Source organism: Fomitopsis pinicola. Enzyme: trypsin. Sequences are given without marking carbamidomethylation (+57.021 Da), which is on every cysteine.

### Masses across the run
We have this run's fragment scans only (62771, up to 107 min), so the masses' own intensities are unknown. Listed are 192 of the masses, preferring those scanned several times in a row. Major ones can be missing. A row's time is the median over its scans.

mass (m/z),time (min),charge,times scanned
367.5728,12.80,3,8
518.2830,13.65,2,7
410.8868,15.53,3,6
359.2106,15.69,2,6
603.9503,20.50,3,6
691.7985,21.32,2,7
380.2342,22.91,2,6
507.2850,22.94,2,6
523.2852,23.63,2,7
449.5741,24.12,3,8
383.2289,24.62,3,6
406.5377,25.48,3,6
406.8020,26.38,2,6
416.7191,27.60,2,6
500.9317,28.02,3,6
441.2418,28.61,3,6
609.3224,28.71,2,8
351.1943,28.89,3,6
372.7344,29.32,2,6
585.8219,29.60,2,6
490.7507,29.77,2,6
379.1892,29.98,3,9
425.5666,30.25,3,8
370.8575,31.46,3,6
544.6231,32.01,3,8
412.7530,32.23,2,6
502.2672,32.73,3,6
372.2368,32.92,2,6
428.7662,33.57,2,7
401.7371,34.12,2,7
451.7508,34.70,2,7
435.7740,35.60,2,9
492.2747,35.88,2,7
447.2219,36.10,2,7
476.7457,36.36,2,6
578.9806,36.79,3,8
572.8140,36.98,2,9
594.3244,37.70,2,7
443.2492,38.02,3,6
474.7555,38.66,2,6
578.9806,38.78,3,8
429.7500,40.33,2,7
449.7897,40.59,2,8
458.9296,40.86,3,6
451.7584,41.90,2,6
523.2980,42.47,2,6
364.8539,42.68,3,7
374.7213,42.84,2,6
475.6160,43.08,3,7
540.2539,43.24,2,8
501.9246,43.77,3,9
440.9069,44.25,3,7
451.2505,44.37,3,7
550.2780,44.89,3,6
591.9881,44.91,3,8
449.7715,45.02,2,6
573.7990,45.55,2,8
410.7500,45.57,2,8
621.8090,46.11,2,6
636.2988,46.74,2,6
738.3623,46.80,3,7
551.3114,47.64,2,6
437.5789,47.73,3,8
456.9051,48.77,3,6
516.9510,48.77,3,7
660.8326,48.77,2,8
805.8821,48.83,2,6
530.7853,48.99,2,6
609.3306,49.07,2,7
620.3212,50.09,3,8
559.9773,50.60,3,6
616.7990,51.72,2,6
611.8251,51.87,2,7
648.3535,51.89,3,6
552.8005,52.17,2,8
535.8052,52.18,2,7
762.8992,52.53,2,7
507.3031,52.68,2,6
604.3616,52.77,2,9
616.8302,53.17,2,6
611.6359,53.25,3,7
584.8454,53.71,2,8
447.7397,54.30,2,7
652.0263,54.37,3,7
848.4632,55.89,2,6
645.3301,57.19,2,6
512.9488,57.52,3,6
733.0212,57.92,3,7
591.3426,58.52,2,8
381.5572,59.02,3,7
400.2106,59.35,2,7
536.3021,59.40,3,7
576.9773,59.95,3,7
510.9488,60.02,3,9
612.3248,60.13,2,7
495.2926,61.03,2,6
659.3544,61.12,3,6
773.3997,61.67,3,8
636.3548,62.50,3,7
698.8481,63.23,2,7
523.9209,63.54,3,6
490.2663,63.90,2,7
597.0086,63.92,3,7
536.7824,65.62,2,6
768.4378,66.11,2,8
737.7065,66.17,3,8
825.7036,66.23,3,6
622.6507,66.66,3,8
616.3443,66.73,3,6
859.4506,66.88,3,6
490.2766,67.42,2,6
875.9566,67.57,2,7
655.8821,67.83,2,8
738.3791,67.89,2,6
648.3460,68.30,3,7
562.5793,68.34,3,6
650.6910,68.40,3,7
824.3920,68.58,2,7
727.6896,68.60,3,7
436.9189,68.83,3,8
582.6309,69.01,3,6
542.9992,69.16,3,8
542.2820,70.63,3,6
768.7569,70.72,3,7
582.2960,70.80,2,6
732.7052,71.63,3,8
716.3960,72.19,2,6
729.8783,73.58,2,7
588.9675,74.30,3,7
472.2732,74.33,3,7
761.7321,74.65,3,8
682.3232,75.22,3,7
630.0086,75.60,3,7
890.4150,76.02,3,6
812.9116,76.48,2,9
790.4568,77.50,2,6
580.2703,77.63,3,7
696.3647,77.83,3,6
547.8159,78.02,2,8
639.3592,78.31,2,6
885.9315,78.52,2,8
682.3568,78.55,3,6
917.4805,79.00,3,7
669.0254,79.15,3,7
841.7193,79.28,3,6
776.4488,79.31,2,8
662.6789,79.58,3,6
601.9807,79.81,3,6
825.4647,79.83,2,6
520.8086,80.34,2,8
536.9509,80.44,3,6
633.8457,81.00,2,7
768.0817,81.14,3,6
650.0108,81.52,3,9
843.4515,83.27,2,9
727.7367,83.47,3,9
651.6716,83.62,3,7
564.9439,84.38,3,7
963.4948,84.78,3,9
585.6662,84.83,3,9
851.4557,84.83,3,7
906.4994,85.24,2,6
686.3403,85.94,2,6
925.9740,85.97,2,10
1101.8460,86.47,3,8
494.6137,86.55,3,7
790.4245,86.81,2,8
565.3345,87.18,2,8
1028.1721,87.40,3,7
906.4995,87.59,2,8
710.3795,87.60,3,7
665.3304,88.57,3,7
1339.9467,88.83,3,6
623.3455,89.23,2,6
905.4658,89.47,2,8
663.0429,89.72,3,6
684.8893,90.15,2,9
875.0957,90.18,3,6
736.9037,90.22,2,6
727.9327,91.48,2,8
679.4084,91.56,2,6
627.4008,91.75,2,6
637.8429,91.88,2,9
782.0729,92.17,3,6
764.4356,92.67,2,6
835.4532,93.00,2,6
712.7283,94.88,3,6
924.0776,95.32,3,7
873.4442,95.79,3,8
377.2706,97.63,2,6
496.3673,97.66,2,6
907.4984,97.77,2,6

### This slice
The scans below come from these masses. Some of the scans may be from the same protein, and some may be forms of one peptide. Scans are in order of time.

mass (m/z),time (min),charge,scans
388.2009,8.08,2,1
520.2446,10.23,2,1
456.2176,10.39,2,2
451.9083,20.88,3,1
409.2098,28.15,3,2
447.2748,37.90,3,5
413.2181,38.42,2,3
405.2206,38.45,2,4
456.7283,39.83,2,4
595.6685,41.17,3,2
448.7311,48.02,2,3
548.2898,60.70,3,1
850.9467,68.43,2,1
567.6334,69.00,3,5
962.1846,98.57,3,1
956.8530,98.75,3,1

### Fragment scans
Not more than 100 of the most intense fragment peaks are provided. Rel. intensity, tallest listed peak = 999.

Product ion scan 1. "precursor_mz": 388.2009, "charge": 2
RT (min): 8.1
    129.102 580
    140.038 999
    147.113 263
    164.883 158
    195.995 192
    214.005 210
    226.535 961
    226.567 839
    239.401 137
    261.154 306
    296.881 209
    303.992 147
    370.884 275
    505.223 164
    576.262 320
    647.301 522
Possible identities:
  KAAEDGGK, firm
From: 60S ribosomal protein L3 (FOMPIDRAFT_1022664, S8FN91, Fomitopsis schrenkii)
Assignments: 147.113 y1, 261.154 y3, 505.223 y5, 576.262 y6, 647.301 y7, 129.102 y1-H2O

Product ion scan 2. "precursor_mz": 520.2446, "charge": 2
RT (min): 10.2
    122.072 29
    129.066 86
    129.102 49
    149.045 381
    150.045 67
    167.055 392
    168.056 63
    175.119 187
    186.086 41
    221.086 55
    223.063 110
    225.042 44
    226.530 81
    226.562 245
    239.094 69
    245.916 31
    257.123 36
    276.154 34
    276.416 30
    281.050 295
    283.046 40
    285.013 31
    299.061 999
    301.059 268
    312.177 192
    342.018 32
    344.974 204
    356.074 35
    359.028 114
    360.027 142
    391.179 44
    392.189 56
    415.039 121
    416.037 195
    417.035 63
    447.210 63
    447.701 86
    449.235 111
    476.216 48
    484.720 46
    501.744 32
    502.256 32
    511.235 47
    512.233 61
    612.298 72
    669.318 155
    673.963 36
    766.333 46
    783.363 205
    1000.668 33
Possible identities:
  AGQNGYHHR, firm
From: 60S ribosomal protein L3 (FOMPIDRAFT_1022664, S8FN91, Fomitopsis schrenkii)
Assignments: 175.119 y1, 312.177 y2, 449.235 y3, 612.298 y4, 669.318 y5, 783.363 y6, 392.189 y6^2, 484.720 y8^2, 129.066 b2, 257.123 b3, 766.333 y6-NH3, 447.701 y7-NH3^2, 476.216 y8-NH3^2, 511.235 precursor-H2O^2

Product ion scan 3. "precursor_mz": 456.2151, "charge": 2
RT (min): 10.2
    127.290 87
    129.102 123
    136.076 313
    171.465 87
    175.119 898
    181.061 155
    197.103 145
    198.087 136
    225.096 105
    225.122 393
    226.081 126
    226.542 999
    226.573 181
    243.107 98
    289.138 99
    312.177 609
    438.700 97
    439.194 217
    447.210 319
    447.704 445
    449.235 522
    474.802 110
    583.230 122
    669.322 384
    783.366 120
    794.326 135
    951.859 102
Relative to scan 2, this peptide measures about 128.06 Da lighter. The peaks in common include that scan's y1, y2, y3, y5 and y6.
Possible identities:
  QNGYHHR, firm
From: 60S ribosomal protein L3 (FOMPIDRAFT_1022664, S8FN91, Fomitopsis schrenkii)
Assignments: 175.119 y1, 312.177 y2, 449.235 y3, 669.322 y5, 783.366 y6, 243.107 b2, 225.096 b2-H2O, 226.081 b2-NH3, 583.230 b5-NH3, 447.210 precursor-H2O^2, 447.704 precursor-NH3^2, 136.076 Y immonium

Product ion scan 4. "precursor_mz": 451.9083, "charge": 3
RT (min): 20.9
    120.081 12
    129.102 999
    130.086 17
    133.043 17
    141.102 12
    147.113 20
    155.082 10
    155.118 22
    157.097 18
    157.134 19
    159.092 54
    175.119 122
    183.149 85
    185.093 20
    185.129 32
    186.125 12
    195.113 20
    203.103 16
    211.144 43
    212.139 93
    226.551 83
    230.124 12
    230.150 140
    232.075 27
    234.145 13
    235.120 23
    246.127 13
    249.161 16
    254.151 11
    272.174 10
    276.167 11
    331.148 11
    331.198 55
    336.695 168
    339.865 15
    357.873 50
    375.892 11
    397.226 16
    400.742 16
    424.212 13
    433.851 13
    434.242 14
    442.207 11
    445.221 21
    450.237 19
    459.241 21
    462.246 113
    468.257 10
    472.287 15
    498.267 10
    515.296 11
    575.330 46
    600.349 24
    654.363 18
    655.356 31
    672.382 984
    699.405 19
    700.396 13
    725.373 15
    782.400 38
Possible identities:
  KVACIGAWHPSK, good
From: 60S ribosomal protein L3 (FOMPIDRAFT_1022664, S8FN91, Fomitopsis schrenkii)
Assignments: 147.113 y1, 234.145 y2, 331.198 y3, 468.257 y4, 725.373 y6, 782.400 y7, 459.241 b4, 230.124 b4^2, 129.102 y1-H2O, 130.086 y1-NH3, 157.097 y3-H2O^2, 211.144 b2-NH3, 141.102 b3-H2O^2, 133.043 C(cam) immonium, 159.092 W immonium

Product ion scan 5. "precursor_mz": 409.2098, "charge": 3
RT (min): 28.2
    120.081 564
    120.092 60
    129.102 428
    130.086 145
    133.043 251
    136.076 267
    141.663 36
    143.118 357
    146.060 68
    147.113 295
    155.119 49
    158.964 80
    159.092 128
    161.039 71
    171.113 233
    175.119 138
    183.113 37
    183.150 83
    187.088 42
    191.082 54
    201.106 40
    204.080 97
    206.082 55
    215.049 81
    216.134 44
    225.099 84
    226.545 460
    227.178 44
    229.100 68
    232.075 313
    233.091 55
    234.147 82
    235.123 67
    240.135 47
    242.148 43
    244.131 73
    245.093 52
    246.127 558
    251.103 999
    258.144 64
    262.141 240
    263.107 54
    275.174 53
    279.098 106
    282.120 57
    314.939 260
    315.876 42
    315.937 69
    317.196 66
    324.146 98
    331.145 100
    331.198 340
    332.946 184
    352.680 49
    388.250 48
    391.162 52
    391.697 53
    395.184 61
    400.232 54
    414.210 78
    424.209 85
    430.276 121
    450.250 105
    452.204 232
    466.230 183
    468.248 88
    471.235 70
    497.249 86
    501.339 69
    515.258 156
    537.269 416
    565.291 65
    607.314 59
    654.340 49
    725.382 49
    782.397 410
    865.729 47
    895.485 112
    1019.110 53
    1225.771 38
Compared with scan 4, the neutral mass is about 128.10 Da lighter. Recurring here: scan 4's y1, y2, y3, y4, y6 and y7. Moved by the same mass: scan 4's b4 to 331.145 (b3 here).
Possible identities:
  VACIGAWHPSK, firm
From: 60S ribosomal protein L3 (FOMPIDRAFT_1022664, S8FN91, Fomitopsis schrenkii)
Assignments: 147.113 y1, 234.147 y2, 331.198 y3, 468.248 y4, 654.340 y5, 725.382 y6, 782.397 y7, 391.697 y7^2, 895.485 y8, 171.113 b2, 331.145 b3, 129.102 y1-H2O, 130.086 y1-NH3, 216.134 y2-H2O, 450.250 y4-H2O, 143.118 a2, 395.184 int. AWH, 452.204 int. GAWH, 133.043 C(cam) immonium, 159.092 W immonium

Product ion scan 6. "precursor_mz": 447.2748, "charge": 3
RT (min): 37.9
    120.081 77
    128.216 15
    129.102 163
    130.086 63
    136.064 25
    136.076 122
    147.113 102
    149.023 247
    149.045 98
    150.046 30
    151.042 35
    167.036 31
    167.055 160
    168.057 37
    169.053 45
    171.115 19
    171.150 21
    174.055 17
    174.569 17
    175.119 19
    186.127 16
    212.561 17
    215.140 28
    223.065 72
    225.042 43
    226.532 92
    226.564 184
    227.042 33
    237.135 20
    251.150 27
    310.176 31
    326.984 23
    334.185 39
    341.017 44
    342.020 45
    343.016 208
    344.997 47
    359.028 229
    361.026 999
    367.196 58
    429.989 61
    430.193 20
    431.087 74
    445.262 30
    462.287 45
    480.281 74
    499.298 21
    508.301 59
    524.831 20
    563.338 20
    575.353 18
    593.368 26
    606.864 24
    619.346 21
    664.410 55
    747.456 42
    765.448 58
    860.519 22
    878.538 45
Possible identities:
  KPVHLTAILGYK, firm
From: 60S ribosomal protein L3 (FOMPIDRAFT_1022664, S8FN91, Fomitopsis schrenkii)
Assignments: 147.113 y1, 310.176 y2, 367.196 y3, 480.281 y4, 593.368 y5, 664.410 y6, 765.448 y7, 878.538 y8, 508.301 y9^2, 462.287 b4, 747.456 b7, 860.519 b8, 129.102 y1-H2O, 130.086 y1-NH3, 499.298 y9-H2O^2, 445.262 b4-NH3, 136.076 Y immonium

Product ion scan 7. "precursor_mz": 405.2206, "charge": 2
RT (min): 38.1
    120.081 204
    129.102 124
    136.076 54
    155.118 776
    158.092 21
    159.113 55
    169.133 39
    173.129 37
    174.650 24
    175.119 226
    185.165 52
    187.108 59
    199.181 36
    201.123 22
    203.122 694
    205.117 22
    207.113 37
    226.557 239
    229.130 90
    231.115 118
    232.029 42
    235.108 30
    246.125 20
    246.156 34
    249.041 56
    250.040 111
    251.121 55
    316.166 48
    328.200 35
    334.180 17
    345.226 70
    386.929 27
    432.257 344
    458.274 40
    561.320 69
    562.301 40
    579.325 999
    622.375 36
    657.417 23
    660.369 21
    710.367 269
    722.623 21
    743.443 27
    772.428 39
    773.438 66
Possible identities:
  VMFSVAR, firm
From: 60S ribosomal protein L3 (FOMPIDRAFT_1022664, S8FN91, Fomitopsis schrenkii)
Assignments: 175.119 y1, 246.156 y2, 345.226 y3, 432.257 y4, 579.325 y5, 710.367 y6, 231.115 b2, 158.092 y1-NH3, 229.130 y2-NH3, 328.200 y3-NH3, 561.320 y5-H2O, 562.301 y5-NH3, 203.122 a2, 159.113 int. SV-CO, 187.108 int. SV, 207.113 int. FS-CO, 235.108 int. FS, 120.081 F immonium

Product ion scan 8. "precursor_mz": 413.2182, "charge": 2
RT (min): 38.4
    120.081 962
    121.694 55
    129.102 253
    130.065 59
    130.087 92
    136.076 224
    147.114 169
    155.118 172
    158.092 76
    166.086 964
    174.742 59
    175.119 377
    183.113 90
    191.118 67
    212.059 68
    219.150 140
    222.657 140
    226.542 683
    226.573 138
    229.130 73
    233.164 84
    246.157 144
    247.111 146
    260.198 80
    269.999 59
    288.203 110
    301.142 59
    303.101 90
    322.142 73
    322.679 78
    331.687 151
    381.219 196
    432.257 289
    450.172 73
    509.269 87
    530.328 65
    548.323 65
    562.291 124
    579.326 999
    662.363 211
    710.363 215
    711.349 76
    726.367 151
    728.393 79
Against scan 7, the neutral mass is about 16.00 Da heavier. Recurring here: scan 7's y1, y2, y4 and y5. Shifted by that mass: that scan's b2 to 247.111, y6 to 726.367.
Possible identities:
  VM(+15.99)FSVAR, firm
From: 60S ribosomal protein L3 (FOMPIDRAFT_1022664, S8FN91, Fomitopsis schrenkii)
Assignments: 175.119 y1, 246.157 y2, 432.257 y4, 579.326 y5, 726.367 y6, 247.111 b2, 158.092 y1-NH3, 229.130 y2-NH3, 662.363 y6-CH4SO, 183.113 b2-CH4SO, 381.219 precursor-CH4SO^2, 120.081 F immonium

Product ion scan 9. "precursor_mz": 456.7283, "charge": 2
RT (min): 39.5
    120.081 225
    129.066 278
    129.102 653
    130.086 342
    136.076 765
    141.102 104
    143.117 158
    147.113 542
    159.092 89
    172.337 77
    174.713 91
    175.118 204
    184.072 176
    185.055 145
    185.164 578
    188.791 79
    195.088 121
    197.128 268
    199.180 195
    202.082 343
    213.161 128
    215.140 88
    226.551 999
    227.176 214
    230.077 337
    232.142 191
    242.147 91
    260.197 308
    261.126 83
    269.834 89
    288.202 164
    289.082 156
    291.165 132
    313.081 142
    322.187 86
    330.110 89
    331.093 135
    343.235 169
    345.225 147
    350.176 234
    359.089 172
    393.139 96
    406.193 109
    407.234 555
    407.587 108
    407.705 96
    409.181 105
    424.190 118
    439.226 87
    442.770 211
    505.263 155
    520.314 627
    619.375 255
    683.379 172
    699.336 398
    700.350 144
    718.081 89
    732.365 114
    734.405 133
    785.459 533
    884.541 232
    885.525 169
Possible identities:
  NDYLM(+15.99)LK, firm
From: 60S ribosomal protein L3 (FOMPIDRAFT_1022664, S8FN91, Fomitopsis schrenkii)
Assignments: 147.113 y1, 260.197 y2, 407.234 y3, 520.314 y4, 683.379 y5, 230.077 b2, 393.139 b3, 129.102 y1-H2O, 130.086 y1-NH3, 343.235 y3-CH4SO, 734.405 y6-CH4SO, 202.082 a2, 424.190 int. YLM(+15.99), 136.076 Y immonium

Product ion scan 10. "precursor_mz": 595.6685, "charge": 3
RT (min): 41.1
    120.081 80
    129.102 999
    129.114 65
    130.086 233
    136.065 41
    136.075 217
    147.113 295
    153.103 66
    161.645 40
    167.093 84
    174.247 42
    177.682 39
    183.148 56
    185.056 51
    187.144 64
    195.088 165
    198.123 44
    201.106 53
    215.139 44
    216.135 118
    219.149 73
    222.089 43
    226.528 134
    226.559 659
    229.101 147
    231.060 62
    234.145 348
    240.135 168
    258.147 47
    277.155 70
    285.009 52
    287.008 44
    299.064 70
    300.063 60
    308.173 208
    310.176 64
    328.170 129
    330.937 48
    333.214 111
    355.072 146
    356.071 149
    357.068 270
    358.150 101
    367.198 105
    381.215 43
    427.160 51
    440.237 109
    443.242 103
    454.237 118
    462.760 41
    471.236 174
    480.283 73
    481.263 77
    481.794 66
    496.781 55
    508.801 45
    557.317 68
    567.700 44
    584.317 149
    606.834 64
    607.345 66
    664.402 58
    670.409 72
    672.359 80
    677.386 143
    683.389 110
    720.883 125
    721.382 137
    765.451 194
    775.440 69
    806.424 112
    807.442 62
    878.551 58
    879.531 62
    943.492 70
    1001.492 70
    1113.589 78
Relative to scan 6, this peptide measures about 445.18 Da heavier. The peaks in common include scan 6's y1, y2, y3, y4, y6 and y7.
Possible identities:
  DDSKKPVHLTAILGYK, firm
From: 60S ribosomal protein L3 (FOMPIDRAFT_1022664, S8FN91, Fomitopsis schrenkii)
Assignments: 147.113 y1, 310.176 y2, 367.198 y3, 480.283 y4, 664.402 y6, 765.451 y7, 670.409 y12^2, 231.060 b2, 454.237 b8^2, 129.102 y1-H2O, 130.086 y1-NH3, 136.075 Y immonium

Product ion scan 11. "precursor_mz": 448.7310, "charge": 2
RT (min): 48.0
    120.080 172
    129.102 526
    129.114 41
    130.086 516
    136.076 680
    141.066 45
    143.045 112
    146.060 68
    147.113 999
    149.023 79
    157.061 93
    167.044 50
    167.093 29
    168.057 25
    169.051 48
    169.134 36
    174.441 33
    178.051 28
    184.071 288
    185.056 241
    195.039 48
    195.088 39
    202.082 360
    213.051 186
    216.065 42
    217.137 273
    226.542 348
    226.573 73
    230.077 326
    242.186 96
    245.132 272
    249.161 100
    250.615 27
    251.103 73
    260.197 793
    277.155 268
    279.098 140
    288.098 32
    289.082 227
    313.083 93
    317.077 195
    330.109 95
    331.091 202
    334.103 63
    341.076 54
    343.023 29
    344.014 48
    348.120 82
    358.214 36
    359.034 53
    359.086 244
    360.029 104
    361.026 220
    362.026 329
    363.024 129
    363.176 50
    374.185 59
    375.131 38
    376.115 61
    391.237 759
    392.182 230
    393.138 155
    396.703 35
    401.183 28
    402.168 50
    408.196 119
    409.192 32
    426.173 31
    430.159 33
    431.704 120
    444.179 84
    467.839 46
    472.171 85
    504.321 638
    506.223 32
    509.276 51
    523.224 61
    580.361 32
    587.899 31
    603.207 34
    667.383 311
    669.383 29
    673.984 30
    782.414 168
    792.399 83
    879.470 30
Relative to scan 9, this peptide measures about 15.99 Da lighter. The peaks in common include that scan's b2, b3, y1 and y2. Moved by the same mass: scan 9's y3 to 391.237, y4 to 504.321, y5 to 667.383.
Possible identities:
  NDYLMLK, firm
From: 60S ribosomal protein L3 (FOMPIDRAFT_1022664, S8FN91, Fomitopsis schrenkii)
Assignments: 147.113 y1, 260.197 y2, 391.237 y3, 504.321 y4, 667.383 y5, 782.414 y6, 230.077 b2, 393.138 b3, 506.223 b4, 129.102 y1-H2O, 130.086 y1-NH3, 242.186 y2-H2O, 213.051 b2-NH3, 375.131 b3-H2O, 376.115 b3-NH3, 202.082 a2, 217.137 int. LM-CO, 245.132 int. LM, 249.161 int. YL-CO, 251.103 int. DY-CO, 277.155 int. YL, 279.098 int. DY, 358.214 int. LML, 392.182 int. DYL, 408.196 int. YLM, 523.224 int. DYLM, 136.076 Y immonium

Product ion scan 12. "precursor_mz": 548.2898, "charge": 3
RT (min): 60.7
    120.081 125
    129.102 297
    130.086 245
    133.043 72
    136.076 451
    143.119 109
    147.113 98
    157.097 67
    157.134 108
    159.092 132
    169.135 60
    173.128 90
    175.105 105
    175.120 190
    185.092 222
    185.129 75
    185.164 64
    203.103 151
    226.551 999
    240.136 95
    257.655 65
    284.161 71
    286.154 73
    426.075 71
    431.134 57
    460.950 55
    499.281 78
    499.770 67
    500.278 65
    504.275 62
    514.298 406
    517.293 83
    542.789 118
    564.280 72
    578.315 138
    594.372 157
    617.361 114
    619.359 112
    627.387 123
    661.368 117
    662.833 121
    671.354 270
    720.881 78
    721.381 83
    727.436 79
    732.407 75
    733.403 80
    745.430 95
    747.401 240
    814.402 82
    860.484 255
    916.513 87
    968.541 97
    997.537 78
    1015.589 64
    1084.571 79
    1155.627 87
Possible identities:
  TTVWASHLSDELKR, firm
From: 60S ribosomal protein L3 (FOMPIDRAFT_1022664, S8FN91, Fomitopsis schrenkii)
Assignments: 175.120 y1, 747.401 y6, 860.484 y7, 997.537 y8, 499.281 y8^2, 1084.571 y9, 542.789 y9^2, 1155.627 y10, 578.315 y10^2, 671.354 y11^2, 720.881 y12^2, 203.103 b2, 662.833 y11-NH3^2, 185.092 b2-H2O, 284.161 b3-H2O, 175.105 a2, 159.092 W immonium, 721.381 y12^2+i

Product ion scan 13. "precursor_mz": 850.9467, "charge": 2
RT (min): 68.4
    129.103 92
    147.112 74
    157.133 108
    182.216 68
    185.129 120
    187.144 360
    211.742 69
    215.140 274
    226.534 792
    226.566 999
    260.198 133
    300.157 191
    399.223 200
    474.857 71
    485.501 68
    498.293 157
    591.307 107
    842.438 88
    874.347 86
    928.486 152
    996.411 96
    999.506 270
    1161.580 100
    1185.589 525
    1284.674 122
Possible identities:
  TLTTVWASHLSDELK, firm
From: 60S ribosomal protein L3 (FOMPIDRAFT_1022664, S8FN91, Fomitopsis schrenkii)
Assignments: 147.112 y1, 260.198 y2, 591.307 y5, 928.486 y8, 999.506 y9, 1185.589 y10, 1284.674 y11, 215.140 b2, 129.103 y1-H2O, 399.223 b4-H2O, 498.293 b5-H2O, 187.144 a2, 842.438 precursor-NH3^2

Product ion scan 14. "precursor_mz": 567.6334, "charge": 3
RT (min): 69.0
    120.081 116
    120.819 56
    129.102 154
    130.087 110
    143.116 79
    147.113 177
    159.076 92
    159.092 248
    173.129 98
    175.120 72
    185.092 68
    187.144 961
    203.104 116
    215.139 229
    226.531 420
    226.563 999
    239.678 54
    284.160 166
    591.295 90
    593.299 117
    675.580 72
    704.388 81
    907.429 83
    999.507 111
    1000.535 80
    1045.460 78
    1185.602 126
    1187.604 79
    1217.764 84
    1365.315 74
The same neutral mass as scan 13, at another charge. Recurring here: that scan's b2, y1, y5, y9 and y10.
Possible identities:
  TLTTVWASHLSDELK, good
From: 60S ribosomal protein L3 (FOMPIDRAFT_1022664, S8FN91, Fomitopsis schrenkii)
Assignments: 147.113 y1, 591.295 y5, 704.388 y6, 999.507 y9, 1185.602 y10, 593.299 y10^2, 215.139 b2, 129.102 y1-H2O, 130.087 y1-NH3, 187.144 a2, 159.076 int. AS, 185.092 int. TT-H2O, 203.104 int. TT, 159.092 W immonium

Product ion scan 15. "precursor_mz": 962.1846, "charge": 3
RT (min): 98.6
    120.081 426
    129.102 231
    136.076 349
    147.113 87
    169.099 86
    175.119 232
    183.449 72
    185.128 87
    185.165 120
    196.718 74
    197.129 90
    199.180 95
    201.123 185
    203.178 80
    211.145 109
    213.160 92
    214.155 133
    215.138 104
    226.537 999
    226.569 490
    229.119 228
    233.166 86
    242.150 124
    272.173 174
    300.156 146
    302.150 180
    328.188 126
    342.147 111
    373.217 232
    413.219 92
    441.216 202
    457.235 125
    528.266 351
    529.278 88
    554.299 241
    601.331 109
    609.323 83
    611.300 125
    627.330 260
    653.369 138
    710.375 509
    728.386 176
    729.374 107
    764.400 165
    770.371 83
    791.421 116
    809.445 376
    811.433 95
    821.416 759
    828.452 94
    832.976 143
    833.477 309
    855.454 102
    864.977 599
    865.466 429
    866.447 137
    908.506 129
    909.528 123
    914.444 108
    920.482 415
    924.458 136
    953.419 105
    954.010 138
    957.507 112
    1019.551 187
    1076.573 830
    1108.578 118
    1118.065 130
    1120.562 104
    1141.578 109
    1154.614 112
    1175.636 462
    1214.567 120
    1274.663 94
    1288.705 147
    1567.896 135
Possible identities:
  EVVEAVTVVETPPM(+15.99)VIVGVVGYVETPR, firm
From: 60S ribosomal protein L3 (FOMPIDRAFT_1022664, S8FN91, Fomitopsis schrenkii)
Assignments: 175.119 y1, 272.173 y2, 373.217 y3, 601.331 y5, 764.400 y6, 821.416 y7, 920.482 y8, 1019.551 y9, 1076.573 y10, 1175.636 y11, 1288.705 y12, 864.977 y16^2, 229.119 b2, 328.188 b3, 457.235 b4, 528.266 b5, 627.330 b6, 728.386 b7, 1567.896 y15-CH4SO, 832.976 y16-CH4SO^2, 609.323 b6-H2O, 710.375 b7-H2O, 809.445 b8-H2O, 908.506 b9-H2O, 201.123 a2, 185.165 int. VI-CO, 213.160 int. VI, 300.156 int. VEA, 342.147 int. PPM(+15.99), 441.216 int. PPM(+15.99)V, 554.299 int. PPM(+15.99)VI, 653.369 int. PPM(+15.99)VIV, 136.076 Y immonium

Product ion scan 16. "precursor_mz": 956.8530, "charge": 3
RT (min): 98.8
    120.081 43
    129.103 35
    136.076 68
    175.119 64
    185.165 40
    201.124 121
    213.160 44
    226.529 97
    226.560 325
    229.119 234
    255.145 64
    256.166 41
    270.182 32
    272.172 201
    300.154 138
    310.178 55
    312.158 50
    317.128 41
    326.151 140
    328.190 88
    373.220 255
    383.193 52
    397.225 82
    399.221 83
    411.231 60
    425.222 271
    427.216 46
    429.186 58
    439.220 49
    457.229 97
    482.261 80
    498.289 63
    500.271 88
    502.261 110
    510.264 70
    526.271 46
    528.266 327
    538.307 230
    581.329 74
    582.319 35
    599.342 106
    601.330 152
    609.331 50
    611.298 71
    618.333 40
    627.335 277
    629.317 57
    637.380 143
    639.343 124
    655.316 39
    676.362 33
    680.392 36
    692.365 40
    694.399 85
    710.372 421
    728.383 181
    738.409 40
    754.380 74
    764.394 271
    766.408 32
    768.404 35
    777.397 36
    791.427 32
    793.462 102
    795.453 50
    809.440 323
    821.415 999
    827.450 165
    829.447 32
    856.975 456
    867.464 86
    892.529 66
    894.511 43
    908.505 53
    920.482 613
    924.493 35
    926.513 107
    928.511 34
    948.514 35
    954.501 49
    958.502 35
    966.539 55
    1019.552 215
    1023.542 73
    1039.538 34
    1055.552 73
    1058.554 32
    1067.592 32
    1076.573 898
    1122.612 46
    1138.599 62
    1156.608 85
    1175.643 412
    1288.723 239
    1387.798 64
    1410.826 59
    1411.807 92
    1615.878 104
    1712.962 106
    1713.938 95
Relative to scan 15, this peptide measures about 15.99 Da lighter. Recurring here: that scan's y5, y6, y7, y8, y9, y10, y11 and y12. Moved by the same mass, divided by the ion's charge: scan 15's y16^2 to 856.975.
Possible identities:
  EVVEAVTVVETPPMVIVGVVGYVETPR, firm
From: 60S ribosomal protein L3 (FOMPIDRAFT_1022664, S8FN91, Fomitopsis schrenkii)
Assignments: 175.119 y1, 272.172 y2, 373.220 y3, 502.261 y4, 601.330 y5, 764.394 y6, 821.415 y7, 920.482 y8, 1019.552 y9, 1076.573 y10, 1175.643 y11, 1288.723 y12, 1387.798 y13, 694.399 y13^2, 1615.878 y15, 856.975 y16^2, 229.119 b2, 328.190 b3, 457.229 b4, 528.266 b5, 627.335 b6, 728.383 b7, 827.450 b8, 926.513 b9, 1055.552 b10, 1156.608 b11, 255.145 y2-NH3, 1058.554 y10-H2O, 310.178 b3-H2O, 439.220 b4-H2O, 609.331 b6-H2O, 710.372 b7-H2O, 809.440 b8-H2O, 908.505 b9-H2O, 1138.599 b11-H2O, 201.124 a2, 500.271 a5, 599.342 a6, 185.165 int. VI-CO, 213.160 int. VI, 256.166 int. VGV, 270.182 int. IVG, 300.154 int. VEA, 326.151 int. PPM, 399.221 int. VVEA, 425.222 int. PPMV, 427.216 int. VETP, 538.307 int. PPMVI, 136.076 Y immonium

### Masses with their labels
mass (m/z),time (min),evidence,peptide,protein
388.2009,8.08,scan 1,KAAEDGGK,60S ribosomal protein L3 (S8FN91)
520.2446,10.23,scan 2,AGQNGYHHR,60S ribosomal protein L3 (S8FN91)
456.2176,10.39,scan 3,QNGYHHR,60S ribosomal protein L3 (S8FN91)
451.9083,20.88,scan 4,KVACIGAWHPSK,60S ribosomal protein L3 (S8FN91)
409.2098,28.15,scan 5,VACIGAWHPSK,60S ribosomal protein L3 (S8FN91)
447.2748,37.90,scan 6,KPVHLTAILGYK,60S ribosomal protein L3 (S8FN91)
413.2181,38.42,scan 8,VM(+15.99)FSVAR,60S ribosomal protein L3 (S8FN91)
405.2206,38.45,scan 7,VMFSVAR,60S ribosomal protein L3 (S8FN91)
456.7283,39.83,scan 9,NDYLM(+15.99)LK,60S ribosomal protein L3 (S8FN91)
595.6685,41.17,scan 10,DDSKKPVHLTAILGYK,60S ribosomal protein L3 (S8FN91)
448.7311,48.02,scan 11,NDYLMLK,60S ribosomal protein L3 (S8FN91)
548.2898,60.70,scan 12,TTVWASHLSDELKR,60S ribosomal protein L3 (S8FN91)
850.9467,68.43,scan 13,TLTTVWASHLSDELK,60S ribosomal protein L3 (S8FN91)
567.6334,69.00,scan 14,TLTTVWASHLSDELK,60S ribosomal protein L3 (S8FN91)
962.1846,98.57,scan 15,EVVEAVTVVETPPM(+15.99)VIVGVVGYVETPR,60S ribosomal protein L3 (S8FN91)
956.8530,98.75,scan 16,EVVEAVTVVETPPMVIVGVVGYVETPR,60S ribosomal protein L3 (S8FN91)

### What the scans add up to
- Scans 1, 2, 3, 4, 5, 6, 7, 8, 9, 10, 11, 12, 13, 14, 15 and 16: 12 peptides of 60S ribosomal protein L3 (FOMPIDRAFT_1022664, S8FN91, Fomitopsis schrenkii). These scans cover residues 35-50, 71-97, 101-116, 136-143, 249-276 and 320-326 of its 388 residues.